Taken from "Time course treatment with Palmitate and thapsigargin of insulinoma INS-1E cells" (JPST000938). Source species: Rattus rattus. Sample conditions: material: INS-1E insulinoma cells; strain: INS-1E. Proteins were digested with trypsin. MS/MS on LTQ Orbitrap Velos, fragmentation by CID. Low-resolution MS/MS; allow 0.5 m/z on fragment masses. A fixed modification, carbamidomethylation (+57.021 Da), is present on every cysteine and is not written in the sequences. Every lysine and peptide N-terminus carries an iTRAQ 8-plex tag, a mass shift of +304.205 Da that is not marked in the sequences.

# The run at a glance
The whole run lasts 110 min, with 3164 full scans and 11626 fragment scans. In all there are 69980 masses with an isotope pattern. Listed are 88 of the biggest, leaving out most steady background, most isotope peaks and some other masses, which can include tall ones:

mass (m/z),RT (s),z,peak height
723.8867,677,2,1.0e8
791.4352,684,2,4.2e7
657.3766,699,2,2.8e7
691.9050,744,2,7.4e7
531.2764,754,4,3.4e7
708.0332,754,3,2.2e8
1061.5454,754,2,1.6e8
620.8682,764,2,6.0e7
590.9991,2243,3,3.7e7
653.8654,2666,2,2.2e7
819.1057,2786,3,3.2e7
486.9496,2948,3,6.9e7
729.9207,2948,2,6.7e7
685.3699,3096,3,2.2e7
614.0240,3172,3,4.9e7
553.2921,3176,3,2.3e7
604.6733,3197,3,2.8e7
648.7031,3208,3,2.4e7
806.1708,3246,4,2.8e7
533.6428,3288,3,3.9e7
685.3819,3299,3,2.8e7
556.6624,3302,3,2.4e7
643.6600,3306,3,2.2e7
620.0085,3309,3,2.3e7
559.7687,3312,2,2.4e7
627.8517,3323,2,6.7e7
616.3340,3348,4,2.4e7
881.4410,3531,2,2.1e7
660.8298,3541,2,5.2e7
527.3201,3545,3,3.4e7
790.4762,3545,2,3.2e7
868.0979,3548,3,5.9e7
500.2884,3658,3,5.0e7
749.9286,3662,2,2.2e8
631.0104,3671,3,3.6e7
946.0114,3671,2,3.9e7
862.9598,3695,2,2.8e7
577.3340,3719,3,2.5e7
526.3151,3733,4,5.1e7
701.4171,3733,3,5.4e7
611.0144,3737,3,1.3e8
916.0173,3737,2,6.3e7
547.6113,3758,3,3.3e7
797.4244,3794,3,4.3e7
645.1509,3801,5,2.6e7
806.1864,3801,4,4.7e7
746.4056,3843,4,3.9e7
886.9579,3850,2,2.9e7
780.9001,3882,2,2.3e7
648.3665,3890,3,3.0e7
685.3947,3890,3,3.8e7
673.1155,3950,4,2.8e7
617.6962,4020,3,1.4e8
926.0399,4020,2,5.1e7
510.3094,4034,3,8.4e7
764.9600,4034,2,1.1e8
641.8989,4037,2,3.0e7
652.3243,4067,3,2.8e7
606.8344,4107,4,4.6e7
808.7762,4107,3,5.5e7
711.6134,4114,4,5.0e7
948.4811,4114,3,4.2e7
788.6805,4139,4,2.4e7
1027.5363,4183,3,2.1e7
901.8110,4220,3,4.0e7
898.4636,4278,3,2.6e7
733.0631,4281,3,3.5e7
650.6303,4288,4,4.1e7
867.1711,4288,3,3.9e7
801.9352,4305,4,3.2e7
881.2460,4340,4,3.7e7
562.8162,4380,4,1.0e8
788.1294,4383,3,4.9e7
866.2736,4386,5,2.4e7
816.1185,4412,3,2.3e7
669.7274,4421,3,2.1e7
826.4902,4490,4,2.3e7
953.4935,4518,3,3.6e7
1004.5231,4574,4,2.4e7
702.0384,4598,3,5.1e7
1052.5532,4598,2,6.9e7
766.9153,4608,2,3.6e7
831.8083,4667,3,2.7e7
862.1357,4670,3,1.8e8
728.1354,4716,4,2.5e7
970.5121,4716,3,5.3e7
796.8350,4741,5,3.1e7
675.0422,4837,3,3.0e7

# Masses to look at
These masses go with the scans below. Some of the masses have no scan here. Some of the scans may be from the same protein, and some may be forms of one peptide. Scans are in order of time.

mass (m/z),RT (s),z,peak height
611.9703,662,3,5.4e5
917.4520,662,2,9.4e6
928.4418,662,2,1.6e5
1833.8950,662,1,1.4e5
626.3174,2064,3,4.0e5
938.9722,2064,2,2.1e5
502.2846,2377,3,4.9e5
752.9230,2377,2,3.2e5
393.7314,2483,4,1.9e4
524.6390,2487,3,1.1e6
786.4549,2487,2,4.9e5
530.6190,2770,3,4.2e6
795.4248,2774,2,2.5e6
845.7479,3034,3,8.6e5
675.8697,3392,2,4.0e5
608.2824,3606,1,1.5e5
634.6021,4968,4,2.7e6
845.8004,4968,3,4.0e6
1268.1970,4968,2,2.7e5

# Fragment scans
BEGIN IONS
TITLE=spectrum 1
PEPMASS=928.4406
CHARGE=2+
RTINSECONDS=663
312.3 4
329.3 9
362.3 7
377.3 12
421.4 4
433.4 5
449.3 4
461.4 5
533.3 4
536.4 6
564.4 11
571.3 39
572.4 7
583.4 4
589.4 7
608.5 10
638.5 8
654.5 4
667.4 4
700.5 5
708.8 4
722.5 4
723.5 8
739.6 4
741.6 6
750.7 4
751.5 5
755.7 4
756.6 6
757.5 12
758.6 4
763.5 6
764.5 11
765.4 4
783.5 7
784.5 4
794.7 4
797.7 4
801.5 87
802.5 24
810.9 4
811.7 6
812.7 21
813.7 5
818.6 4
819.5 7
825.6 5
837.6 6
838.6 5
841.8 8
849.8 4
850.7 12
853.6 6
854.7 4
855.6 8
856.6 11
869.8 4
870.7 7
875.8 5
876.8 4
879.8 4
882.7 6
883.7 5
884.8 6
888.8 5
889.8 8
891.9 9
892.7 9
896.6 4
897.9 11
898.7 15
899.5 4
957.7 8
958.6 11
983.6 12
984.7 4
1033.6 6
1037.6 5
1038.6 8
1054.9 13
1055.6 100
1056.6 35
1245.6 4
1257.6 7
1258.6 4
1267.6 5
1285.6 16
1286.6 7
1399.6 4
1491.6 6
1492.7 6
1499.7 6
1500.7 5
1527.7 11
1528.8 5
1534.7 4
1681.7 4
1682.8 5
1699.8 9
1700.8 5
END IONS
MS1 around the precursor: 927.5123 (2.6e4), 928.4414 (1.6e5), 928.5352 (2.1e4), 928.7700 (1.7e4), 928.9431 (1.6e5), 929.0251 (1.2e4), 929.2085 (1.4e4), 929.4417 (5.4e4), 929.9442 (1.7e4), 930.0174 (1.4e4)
Best candidate: GVQAGNSDTEGGQPGR + a sodium ion in place of a proton (+21.982 Da) (site open) 90%
Labelled peaks: 1055.6 = b8; 801.5 = y8; 571.3 = y6; 1056.6 = b8+i; 802.5 = y8+i; 1285.6 = b10; 1527.7 = b13; 329.3 = y3; 1038.6 = b8-17; 362.3 = b1; 1286.6 = b10+i; 589.4 = b3; 1499.7 = a13; 1528.8 = b13+i; 1037.6 = b8-18; 433.4 = a2; 461.4 = b2; 312.3 = y3-17; 1399.6 = b12; 1681.7 = b15

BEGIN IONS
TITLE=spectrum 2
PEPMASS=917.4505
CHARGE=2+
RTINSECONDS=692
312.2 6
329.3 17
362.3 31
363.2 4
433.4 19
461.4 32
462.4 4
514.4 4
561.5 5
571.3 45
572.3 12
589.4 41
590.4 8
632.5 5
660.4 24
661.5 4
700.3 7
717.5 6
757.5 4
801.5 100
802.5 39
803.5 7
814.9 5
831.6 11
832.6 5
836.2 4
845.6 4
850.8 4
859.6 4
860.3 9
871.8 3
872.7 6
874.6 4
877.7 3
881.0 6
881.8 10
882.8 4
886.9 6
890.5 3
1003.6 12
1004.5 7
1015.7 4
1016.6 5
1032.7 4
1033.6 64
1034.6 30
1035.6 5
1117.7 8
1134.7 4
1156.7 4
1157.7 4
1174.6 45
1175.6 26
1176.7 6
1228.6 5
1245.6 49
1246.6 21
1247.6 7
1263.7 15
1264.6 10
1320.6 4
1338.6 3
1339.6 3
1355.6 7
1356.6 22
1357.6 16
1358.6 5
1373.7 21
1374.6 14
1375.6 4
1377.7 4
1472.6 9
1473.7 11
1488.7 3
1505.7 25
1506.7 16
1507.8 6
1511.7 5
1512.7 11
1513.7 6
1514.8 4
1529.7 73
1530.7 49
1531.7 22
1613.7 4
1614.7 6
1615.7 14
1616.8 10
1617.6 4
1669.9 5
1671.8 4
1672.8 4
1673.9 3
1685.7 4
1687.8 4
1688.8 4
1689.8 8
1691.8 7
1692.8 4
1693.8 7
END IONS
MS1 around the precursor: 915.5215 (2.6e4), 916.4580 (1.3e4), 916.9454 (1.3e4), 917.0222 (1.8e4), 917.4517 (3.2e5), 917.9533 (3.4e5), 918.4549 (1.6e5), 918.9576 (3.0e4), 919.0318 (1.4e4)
Against scan 1, the neutral mass is about 21.98 Da lighter. Recurring here: that scan's b1, b2, b3, y3, y6 and y8. Moved by the same mass: scan 1's b8 to 1033.6, b10 to 1263.7, b12 to 1377.7, b13 to 1505.7.
Best candidate: GVQAGNSDTEGGQPGR 99%
Labelled peaks: 801.5 = y8; 1033.6 = b8; 1245.6 = y13; 1174.6 = y12; 571.3 = y6; 589.4 = b3; 802.5 = y8+i; 461.4 = b2; 362.3 = b1; 1034.6 = b8+i; 1175.6 = y12+i; 1505.7 = b13; 660.4 = b4; 1356.6 = y14-17; 1373.7 = y14; 1246.6 = y13+i; 433.4 = a2; 329.3 = y3; 1506.7 = b13+i; 1357.6 = y14-17+i; 1263.7 = b10; 1374.6 = y14+i; 1003.6 = y10; 831.6 = b6; 1264.6 = b10+i; 1472.6 = y15; 590.4 = b3+i; 1117.7 = y11 or b9-17; 1004.5 = y10+i; 1355.6 = y14-18; 717.5 = b5; 312.2 = y3-17; 832.6 = b6+i; 1016.6 = b8-17; 561.5 = a3; 1228.6 = y13-17; 632.5 = a4; 1015.7 = b8-18; 1377.7 = b12; 661.5 = b4+i; 1134.7 = b9; 462.4 = b2+i; 514.4 = y5; 363.2 = b1+i; 1320.6 = b11; 890.5 = a7; 1488.7 = b13-17

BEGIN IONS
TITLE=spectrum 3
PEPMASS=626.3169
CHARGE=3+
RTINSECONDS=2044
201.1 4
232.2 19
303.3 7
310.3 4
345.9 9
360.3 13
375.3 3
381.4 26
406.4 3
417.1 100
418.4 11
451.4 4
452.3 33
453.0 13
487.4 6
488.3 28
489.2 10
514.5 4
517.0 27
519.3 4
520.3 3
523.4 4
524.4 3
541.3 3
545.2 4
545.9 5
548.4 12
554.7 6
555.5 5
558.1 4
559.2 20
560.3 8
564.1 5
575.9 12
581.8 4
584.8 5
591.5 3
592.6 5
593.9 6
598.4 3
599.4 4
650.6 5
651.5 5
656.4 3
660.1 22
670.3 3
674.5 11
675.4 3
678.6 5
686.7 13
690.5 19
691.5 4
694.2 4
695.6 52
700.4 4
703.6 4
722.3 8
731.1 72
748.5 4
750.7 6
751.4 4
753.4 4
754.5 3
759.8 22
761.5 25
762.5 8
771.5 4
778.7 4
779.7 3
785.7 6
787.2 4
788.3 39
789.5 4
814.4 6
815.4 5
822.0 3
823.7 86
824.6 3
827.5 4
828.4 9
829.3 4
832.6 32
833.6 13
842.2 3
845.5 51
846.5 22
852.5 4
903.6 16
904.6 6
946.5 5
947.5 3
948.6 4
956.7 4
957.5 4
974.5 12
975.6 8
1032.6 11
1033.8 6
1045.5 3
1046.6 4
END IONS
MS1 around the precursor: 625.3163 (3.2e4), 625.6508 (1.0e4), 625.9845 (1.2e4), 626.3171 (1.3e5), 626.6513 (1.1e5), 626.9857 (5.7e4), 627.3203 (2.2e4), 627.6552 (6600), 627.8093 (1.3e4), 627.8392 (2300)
Best candidate: TAAAAAAAEGNDAAGGAGR 99%
Labelled peaks: 417.1 = y5; 823.7 = b17(2+); 731.1 = b14(2+); 695.6 = b13(2+); 845.5 = y10; 788.3 = y9; 452.3 = b8(2+); 832.6 = b7; 488.3 = y6; 517.0 = b9(2+); 381.4 = b6(2+); 761.5 = b6; 660.1 = b12(2+); 759.8 = b15(2+); 846.5 = y10+i; 559.2 = y7 or y13(2+); 232.2 = y2; 690.5 = b5; 903.6 = b8; 360.3 = y4; 833.6 = b7+i; 686.7 = b13-18(2+); 974.5 = y11; 548.4 = b3; 674.5 = y8; 1032.6 = b9; 489.2 = y6+i; 345.9 = b5(2+); 828.4 = y10-17; 975.6 = y11+i; 762.5 = b6+i; 303.3 = y3; 1033.8 = b9+i; 904.6 = b8+i; 789.5 = y9+i; 691.5 = b5+i; 829.3 = y10-17+i; 675.4 = y8+i; 1045.5 = y12; 541.3 = y7-18; 406.4 = b1

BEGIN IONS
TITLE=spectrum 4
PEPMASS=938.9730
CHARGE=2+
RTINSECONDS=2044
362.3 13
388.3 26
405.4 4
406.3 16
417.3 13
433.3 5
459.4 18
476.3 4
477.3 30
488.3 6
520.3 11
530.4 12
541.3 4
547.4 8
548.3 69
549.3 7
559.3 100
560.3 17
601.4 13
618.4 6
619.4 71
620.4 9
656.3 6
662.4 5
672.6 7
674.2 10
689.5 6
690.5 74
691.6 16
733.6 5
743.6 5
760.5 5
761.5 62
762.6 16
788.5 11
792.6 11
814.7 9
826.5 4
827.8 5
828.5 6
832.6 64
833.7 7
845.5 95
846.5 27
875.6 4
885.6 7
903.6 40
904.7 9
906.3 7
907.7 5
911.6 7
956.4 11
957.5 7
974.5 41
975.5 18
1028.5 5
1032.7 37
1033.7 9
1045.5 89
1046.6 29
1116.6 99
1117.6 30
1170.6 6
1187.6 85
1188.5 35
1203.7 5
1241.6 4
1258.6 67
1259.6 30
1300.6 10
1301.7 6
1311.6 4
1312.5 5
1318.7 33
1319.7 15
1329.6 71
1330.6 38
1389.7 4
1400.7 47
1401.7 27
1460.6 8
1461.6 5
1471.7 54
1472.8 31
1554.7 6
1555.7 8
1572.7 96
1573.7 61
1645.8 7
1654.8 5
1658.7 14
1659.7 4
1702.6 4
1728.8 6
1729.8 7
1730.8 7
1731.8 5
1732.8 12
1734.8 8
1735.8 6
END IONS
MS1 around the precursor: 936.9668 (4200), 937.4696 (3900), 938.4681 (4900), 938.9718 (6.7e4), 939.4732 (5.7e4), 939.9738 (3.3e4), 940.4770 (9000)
Same neutral mass as scan 3, at another charge and at about the same time. Recurring here: scan 3's b8, b9, y5, y6, y9, y10, y11 and y12.
Best candidate: TAAAAAAAEGNDAAGGAGR 99%
Labelled peaks: 559.3 = y7; 1116.6 = y13; 845.5 = y10; 1045.5 = y12; 1187.6 = y14; 690.5 = b5; 1329.6 = y16; 619.4 = b4; 548.3 = b3; 1258.6 = y15; 832.6 = b7; 761.5 = b6; 1471.7 = y18; 1400.7 = y17; 974.5 = y11; 903.6 = b8; 1330.6 = y16+i; 1032.7 = b9; 1188.5 = y14+i; 1318.7 = b12; 1472.8 = y18+i; 1117.6 = y13+i; 477.3 = b2; 1259.6 = y15+i; 1046.6 = y12+i; 846.5 = y10+i; 1401.7 = y17+i; 459.4 = b2-18; 975.5 = y11+i; 560.3 = y7+i; 406.3 = b1; 691.6 = b5+i; 762.6 = b6+i; 1319.7 = b12+i; 601.4 = b4-18; 417.3 = y5; 530.4 = b3-18; 788.5 = y9; 956.4 = y11-18; 520.3 = a3; 1300.6 = b12-18; 814.7 = b7-18; 1033.7 = b9+i; 904.7 = b8+i; 620.4 = b4+i; 885.6 = b8-18; 549.3 = b3+i; 833.7 = b7+i; 672.6 = b5-18; 1645.8 = b17; 488.3 = y6; 828.5 = y10-17; 1170.6 = y14-17; 743.6 = b6-18; 1203.7 = b11; 662.4 = a5; 1028.5 = y12-17; 733.6 = a6; 541.3 = y7-18; 1241.6 = y15-17; 1389.7 = b13; 1311.6 = y16-18; 875.6 = a8

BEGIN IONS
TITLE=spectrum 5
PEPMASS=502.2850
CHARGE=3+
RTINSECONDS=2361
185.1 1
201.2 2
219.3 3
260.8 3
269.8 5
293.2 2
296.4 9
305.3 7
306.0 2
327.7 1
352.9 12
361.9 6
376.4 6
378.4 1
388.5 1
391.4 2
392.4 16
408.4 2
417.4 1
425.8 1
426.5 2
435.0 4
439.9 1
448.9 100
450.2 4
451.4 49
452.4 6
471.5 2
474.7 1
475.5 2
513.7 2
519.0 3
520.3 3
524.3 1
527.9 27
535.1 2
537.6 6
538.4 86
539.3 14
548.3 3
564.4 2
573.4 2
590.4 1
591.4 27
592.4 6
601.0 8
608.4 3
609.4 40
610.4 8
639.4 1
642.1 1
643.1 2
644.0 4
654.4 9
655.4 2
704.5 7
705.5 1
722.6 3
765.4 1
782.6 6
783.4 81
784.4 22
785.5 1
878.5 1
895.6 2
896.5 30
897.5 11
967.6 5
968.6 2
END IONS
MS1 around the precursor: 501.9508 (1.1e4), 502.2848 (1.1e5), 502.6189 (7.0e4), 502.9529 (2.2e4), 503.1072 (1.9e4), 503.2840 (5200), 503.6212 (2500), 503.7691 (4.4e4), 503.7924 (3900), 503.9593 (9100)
Best candidate: ADYEIASK 99%
Labelled peaks: 448.9 = b5(2+); 538.4 = y2; 783.4 = b4; 451.4 = y1; 609.4 = y3; 896.5 = b5; 591.4 = y3-18; 527.9 = b7(2+); 784.4 = b4+i; 392.4 = b4(2+); 539.3 = y2+i; 352.9 = y4-18(2+); 897.5 = b5+i; 654.4 = b3; 610.4 = y3+i; 704.5 = y4-18; 305.3 = y3(2+); 452.4 = y1+i; 361.9 = y4(2+); 376.4 = b1; 269.8 = y2(2+); 967.6 = b6; 519.0 = b7-18(2+); 520.3 = y2-18; 722.6 = y4; 968.6 = b6+i; 655.4 = b3+i; 705.5 = y4-18+i

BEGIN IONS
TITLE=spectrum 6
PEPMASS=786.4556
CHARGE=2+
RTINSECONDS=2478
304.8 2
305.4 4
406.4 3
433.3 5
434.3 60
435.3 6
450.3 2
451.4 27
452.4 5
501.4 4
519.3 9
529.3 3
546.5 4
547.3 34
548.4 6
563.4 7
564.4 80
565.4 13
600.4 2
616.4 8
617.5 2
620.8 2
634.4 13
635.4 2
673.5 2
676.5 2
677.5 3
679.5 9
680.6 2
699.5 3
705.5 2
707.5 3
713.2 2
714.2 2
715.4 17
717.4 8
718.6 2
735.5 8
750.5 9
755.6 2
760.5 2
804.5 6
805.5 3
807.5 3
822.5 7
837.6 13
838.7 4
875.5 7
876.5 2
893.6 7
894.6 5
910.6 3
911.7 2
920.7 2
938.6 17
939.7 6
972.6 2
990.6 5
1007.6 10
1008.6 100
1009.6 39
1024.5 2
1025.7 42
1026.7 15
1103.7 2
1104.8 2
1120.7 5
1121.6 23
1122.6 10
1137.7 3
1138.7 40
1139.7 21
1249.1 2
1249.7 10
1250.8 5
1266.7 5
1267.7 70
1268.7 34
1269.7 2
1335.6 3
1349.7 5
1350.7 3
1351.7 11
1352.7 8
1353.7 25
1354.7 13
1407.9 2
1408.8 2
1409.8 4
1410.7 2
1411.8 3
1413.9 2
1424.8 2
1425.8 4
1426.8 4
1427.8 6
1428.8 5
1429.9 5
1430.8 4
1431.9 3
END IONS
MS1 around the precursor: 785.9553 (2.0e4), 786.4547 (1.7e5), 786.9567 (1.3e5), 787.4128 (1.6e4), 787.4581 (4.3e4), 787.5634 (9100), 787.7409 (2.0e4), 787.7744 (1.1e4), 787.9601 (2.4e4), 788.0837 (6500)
Best candidate: EISTSADIK 99%
Labelled peaks: 1008.6 = b7; 564.4 = y2; 434.3 = b1; 1025.7 = y7; 1138.7 = y8; 1009.6 = b7+i; 547.3 = b2; 451.4 = y1; 1121.6 = b8; 1139.7 = y8+i; 938.6 = y6; 1026.7 = y7+i; 634.4 = b3; 565.4 = y2+i; 837.6 = y5; 1007.6 = y7-18; 1122.6 = b8+i; 519.3 = a2; 679.5 = y3; 750.5 = y4; 735.5 = b4; 717.4 = b4-18; 616.4 = b3-18; 893.6 = b6; 822.5 = b5; 875.5 = b6-18; 548.4 = b2+i; 804.5 = b5-18; 435.3 = b1+i; 939.7 = y6+i; 433.3 = y1-18; 452.4 = y1+i; 1120.7 = y8-18; 894.6 = b6+i; 838.7 = y5+i; 529.3 = b2-18; 406.4 = a1; 805.5 = b5-18+i; 707.5 = a4; 617.5 = b3-18+i; 1103.7 = b8-18; 635.4 = b3+i; 718.6 = b4-18+i; 876.5 = b6-18+i; 680.6 = y3+i

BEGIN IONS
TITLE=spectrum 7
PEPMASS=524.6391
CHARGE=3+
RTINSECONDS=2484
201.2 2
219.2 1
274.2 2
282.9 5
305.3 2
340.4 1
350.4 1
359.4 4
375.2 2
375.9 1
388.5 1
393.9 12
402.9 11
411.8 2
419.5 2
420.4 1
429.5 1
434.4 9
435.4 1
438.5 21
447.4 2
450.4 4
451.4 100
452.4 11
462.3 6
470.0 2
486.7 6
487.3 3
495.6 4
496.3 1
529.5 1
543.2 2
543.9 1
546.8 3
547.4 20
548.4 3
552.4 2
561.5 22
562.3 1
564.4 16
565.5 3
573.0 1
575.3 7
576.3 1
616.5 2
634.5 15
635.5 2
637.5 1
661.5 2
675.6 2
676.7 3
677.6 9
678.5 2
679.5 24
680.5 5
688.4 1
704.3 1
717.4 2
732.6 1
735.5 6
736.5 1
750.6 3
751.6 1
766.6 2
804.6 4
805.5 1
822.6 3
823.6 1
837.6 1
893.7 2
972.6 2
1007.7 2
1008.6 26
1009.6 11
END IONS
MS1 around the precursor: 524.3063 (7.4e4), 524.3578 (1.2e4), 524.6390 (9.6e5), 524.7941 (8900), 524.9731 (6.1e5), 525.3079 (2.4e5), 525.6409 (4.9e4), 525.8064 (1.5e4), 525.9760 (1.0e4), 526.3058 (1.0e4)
Same neutral mass as scan 6, at another charge and at about the same time. The peaks in common include that scan's b4, b5, b6, b7, y1, y2, y3 and y4.
Best candidate: EISTSADIK 99%
Labelled peaks: 451.4 = y1; 1008.6 = b7; 679.5 = y3; 438.5 = b6-18(2+); 547.4 = b2; 564.4 = y2; 634.5 = b3; 452.4 = y1+i; 402.9 = b5-18(2+); 1009.6 = b7+i; 434.4 = b1 or y1-17; 735.5 = b4; 680.5 = y3+i; 282.9 = y2(2+); 804.6 = b5-18; 359.4 = b4-18(2+); 750.6 = y4; 548.4 = b2+i; 822.6 = b5; 565.5 = y2+i; 470.0 = y6(2+); 552.4 = b8-18(2+); 893.7 = b6; 616.5 = b3-18; 447.4 = b6(2+); 717.4 = b4-18; 635.5 = b3+i; 736.5 = b4+i; 805.5 = b5-18+i; 751.6 = y4+i; 823.6 = b5+i

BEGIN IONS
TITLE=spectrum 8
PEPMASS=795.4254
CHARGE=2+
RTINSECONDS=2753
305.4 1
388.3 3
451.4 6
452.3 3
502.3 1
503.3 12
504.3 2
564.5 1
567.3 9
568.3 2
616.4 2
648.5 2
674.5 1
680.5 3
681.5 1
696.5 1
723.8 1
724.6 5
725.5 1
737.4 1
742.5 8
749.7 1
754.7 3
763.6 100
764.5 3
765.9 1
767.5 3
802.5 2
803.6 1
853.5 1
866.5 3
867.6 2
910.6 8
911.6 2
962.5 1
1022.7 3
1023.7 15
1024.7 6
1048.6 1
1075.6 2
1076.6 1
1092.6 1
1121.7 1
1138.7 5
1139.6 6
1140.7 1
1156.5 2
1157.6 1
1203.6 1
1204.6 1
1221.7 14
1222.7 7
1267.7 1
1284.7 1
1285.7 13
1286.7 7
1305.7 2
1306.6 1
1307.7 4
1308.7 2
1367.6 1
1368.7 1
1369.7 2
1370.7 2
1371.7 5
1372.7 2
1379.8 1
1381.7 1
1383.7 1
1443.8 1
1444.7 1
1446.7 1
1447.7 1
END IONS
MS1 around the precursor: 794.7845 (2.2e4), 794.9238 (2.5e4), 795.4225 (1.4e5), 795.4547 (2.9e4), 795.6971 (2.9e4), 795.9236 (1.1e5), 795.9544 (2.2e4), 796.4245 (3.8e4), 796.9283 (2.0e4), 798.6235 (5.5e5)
Best candidate: M(ox)DLGECLK 99%
Labelled peaks: 1023.7 = y6; 503.3 = y6-18(2+); 567.3 = b2; 910.6 = y5; 451.4 = y1; 1139.6 = b7; 1024.7 = y6+i; 1138.7 = y7; 724.6 = y3; 452.3 = b1; 680.5 = b3; 866.5 = b5; 911.6 = y5+i; 867.6 = b5+i; 568.3 = b2+i; 1140.7 = b7+i; 681.5 = b3+i; 725.5 = y3+i

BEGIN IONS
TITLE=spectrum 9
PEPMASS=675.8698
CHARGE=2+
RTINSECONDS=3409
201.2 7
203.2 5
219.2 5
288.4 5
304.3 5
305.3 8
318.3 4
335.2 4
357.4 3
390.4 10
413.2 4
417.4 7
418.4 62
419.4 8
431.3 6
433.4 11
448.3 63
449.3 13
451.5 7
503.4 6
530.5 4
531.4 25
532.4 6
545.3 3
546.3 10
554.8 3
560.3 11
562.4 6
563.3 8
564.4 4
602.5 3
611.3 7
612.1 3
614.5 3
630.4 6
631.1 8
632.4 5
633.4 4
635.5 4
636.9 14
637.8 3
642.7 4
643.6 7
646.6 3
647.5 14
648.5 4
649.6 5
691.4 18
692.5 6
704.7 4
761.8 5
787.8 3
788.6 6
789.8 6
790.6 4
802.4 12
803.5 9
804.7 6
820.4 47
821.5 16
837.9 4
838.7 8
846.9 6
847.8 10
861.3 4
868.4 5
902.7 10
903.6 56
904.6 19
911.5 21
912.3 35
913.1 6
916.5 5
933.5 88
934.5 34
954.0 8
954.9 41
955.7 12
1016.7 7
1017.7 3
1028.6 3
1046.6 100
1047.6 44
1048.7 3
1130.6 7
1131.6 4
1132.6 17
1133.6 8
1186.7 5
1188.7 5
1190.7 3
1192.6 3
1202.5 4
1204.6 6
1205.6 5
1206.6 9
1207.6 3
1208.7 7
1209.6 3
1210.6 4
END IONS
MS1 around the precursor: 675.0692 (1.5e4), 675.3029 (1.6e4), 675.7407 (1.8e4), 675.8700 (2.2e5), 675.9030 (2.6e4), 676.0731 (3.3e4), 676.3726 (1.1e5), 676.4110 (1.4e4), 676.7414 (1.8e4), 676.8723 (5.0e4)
Best candidate: LIEQDLCR 50%; else LLEQDLCR 50%
Labelled peaks, assuming the first: 933.5 = y7; 448.3 = y3; 418.4 = b1; 903.6 = b5; 820.4 = y6; 934.5 = y7+i; 531.4 = b2; 904.6 = b5+i; 691.4 = y5; 821.5 = y6+i; 449.3 = y3+i; 802.4 = y6-18; 546.3 = y4-17; 390.4 = a1; 563.3 = y4; 419.4 = b1+i; 1016.7 = b6; 692.5 = y5+i; 788.6 = b4; 431.3 = y3-17; 503.4 = a2; 532.4 = b2+i; 916.5 = y7-17; 318.3 = y2-17; 335.2 = y2; 564.4 = y4+i; 1017.7 = b6+i; 545.3 = y4-18

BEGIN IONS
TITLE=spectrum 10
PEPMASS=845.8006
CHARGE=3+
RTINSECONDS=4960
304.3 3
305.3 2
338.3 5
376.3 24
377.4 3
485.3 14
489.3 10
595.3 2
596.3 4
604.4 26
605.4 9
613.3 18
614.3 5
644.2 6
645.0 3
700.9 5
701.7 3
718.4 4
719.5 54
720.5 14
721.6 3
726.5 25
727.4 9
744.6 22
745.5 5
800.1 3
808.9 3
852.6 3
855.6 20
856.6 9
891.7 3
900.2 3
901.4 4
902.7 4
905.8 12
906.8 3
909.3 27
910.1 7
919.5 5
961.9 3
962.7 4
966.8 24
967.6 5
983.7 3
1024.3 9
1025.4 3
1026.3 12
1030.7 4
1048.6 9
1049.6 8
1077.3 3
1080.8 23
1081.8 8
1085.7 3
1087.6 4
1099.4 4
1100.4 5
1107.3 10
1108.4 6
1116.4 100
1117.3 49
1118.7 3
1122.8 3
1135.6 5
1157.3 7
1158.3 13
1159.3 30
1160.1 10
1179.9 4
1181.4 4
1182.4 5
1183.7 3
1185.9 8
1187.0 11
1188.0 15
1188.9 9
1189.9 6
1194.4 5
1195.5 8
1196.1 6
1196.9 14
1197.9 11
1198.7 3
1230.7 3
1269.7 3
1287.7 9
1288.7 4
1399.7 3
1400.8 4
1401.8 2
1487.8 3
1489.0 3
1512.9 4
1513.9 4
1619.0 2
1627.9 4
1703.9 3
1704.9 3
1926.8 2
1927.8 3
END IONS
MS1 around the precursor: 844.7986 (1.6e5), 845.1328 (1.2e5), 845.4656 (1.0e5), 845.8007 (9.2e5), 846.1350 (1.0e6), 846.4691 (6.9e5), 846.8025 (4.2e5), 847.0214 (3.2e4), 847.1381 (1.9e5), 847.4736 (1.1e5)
Best candidate: ALDDISESIKELQFYR 99%
Labelled peaks: 719.5 = b4; 909.3 = y12(2+); 604.4 = b3; 726.5 = y5; 376.3 = b1; 966.8 = y13(2+); 1080.8 = y15(2+); 744.6 = y9(2+); 855.6 = y6; 613.3 = y4; 485.3 = y3; 720.5 = b4+i; 1026.3 = b13(2+); 905.8 = b11(2+); 489.3 = b2; 1024.3 = y14(2+); 605.4 = b3+i; 727.4 = y5+i; 1048.6 = b7; 1287.7 = y7; 856.6 = y6+i; 919.5 = b6; 614.3 = y4+i; 1135.6 = b8; 338.3 = y2; 700.9 = y8(2+); 1288.7 = y7+i; 1181.4 = b15(2+); 1030.7 = b7-18; 1400.8 = y8; 596.3 = y4-17; 1230.7 = b9-18; 1487.8 = y9; 852.6 = y11(2+); 1704.9 = y11+i; 1703.9 = y11; 377.4 = b1+i; 1269.7 = y7-18; 1489.0 = y9+i; 808.9 = y10(2+); 1401.8 = y8+i; 595.3 = y4-18

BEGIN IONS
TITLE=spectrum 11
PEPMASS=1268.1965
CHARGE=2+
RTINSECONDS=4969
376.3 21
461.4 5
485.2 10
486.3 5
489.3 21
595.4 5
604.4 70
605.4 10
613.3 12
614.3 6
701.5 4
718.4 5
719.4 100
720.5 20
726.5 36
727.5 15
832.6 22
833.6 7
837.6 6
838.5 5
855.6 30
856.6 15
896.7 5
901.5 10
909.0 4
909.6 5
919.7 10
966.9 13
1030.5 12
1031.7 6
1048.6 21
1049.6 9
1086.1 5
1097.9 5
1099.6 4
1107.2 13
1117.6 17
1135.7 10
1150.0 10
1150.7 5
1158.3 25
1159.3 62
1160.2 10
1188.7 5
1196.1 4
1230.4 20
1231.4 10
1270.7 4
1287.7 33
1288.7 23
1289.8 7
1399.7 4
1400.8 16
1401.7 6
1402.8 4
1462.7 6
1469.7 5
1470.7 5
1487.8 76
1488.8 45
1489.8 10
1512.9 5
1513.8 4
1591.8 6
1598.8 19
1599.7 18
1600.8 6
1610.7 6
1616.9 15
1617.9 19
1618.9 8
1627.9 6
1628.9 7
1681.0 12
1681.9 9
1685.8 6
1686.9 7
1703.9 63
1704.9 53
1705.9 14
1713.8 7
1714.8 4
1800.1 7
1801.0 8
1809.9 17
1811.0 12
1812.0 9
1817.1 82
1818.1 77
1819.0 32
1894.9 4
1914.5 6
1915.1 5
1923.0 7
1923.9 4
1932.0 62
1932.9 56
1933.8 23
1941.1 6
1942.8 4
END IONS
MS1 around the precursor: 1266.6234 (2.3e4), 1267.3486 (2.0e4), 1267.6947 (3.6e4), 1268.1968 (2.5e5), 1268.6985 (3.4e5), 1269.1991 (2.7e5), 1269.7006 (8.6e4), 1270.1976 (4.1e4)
The same neutral mass as scan 10, in a different charge state and at about the same time. Recurring here: scan 10's y4, y5, y6, y7, y8, y9, y11 and y12(2+).
Best candidate: ALDDISESIKELQFYR 99%
Labelled peaks: 719.4 = b4; 1817.1 = y12; 1818.1 = y12+i; 1487.8 = y9; 604.4 = b3; 1703.9 = y11; 1932.0 = y13; 1932.9 = y13+i; 1704.9 = y11+i; 1488.8 = y9+i; 726.5 = y5; 1287.7 = y7; 855.6 = y6; 1288.7 = y7+i; 832.6 = b5; 489.3 = b2; 376.3 = b1; 1048.6 = b7; 720.5 = b4+i; 1117.6 = b8-18; 1809.9 = b11; 1400.8 = y8; 856.6 = y6+i; 727.5 = y5+i; 1616.9 = y10; 1681.0 = b10; 1811.0 = b11+i; 613.3 = y4; 1030.5 = b7-18; 485.2 = y3; 919.7 = b6; 605.4 = b3+i; 901.5 = b6-18; 1135.7 = b8; 1681.9 = b10+i; 1049.6 = b7+i; 1801.0 = y12-17+i; 1923.0 = b12; 1686.9 = y11-17; 1800.1 = y12-17; 833.6 = b5+i; 1401.7 = y8+i; 614.3 = y4+i; 1031.7 = b7-18+i; 595.4 = y4-18; 1915.1 = y13-17; 461.4 = a2; 1270.7 = y7-17; 909.0 = y12(2+); 1923.9 = b12+i

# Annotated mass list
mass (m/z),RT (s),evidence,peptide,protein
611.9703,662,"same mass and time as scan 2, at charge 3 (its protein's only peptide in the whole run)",GVQAGNSDTEGGQPGR,Acin1 (rests on one peptide)
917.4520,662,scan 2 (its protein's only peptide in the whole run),GVQAGNSDTEGGQPGR,Acin1 (rests on one peptide)
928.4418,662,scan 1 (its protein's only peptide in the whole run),GVQAGNSDTEGGQPGR with a sodium ion in place of a proton (+21.982 Da); the site is not settled,Acin1 (rests on one peptide)
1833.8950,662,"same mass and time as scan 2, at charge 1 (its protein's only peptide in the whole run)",GVQAGNSDTEGGQPGR,Acin1 (rests on one peptide)
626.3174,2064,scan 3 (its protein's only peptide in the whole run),TAAAAAAAEGNDAAGGAGR,Oxtr (rests on one peptide)
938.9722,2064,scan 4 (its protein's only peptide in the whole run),TAAAAAAAEGNDAAGGAGR,Oxtr (rests on one peptide)
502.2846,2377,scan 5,ADYEIASK,Luc7l2
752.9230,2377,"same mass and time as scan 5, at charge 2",ADYEIASK,Luc7l2
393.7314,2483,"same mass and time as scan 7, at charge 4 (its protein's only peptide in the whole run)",EISTSADIK,Rad18 (rests on one peptide)
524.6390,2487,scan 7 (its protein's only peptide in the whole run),EISTSADIK,Rad18 (rests on one peptide)
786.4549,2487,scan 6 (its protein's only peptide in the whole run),EISTSADIK,Rad18 (rests on one peptide)
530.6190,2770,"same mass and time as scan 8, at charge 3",M(ox)DLGECLK,Luc7l2
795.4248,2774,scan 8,M(ox)DLGECLK,Luc7l2
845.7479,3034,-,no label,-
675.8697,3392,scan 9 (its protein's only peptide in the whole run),LIEQDLCR (I or L uncertain),Fbxo11 (rests on one peptide)
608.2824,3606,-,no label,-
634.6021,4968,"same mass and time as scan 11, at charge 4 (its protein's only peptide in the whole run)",ALDDISESIKELQFYR,Rexo2 (rests on one peptide)
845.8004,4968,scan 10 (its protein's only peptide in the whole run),ALDDISESIKELQFYR,Rexo2 (rests on one peptide)
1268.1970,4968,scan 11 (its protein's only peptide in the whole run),ALDDISESIKELQFYR,Rexo2 (rests on one peptide)

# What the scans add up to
- Scans 5 and 8: 2 peptides of RNA-binding protein Luc7-like (Luc7l2, B2RYP6, Rattus norvegicus). These scans cover residues 54-61 and 69-76 of its 392 residues.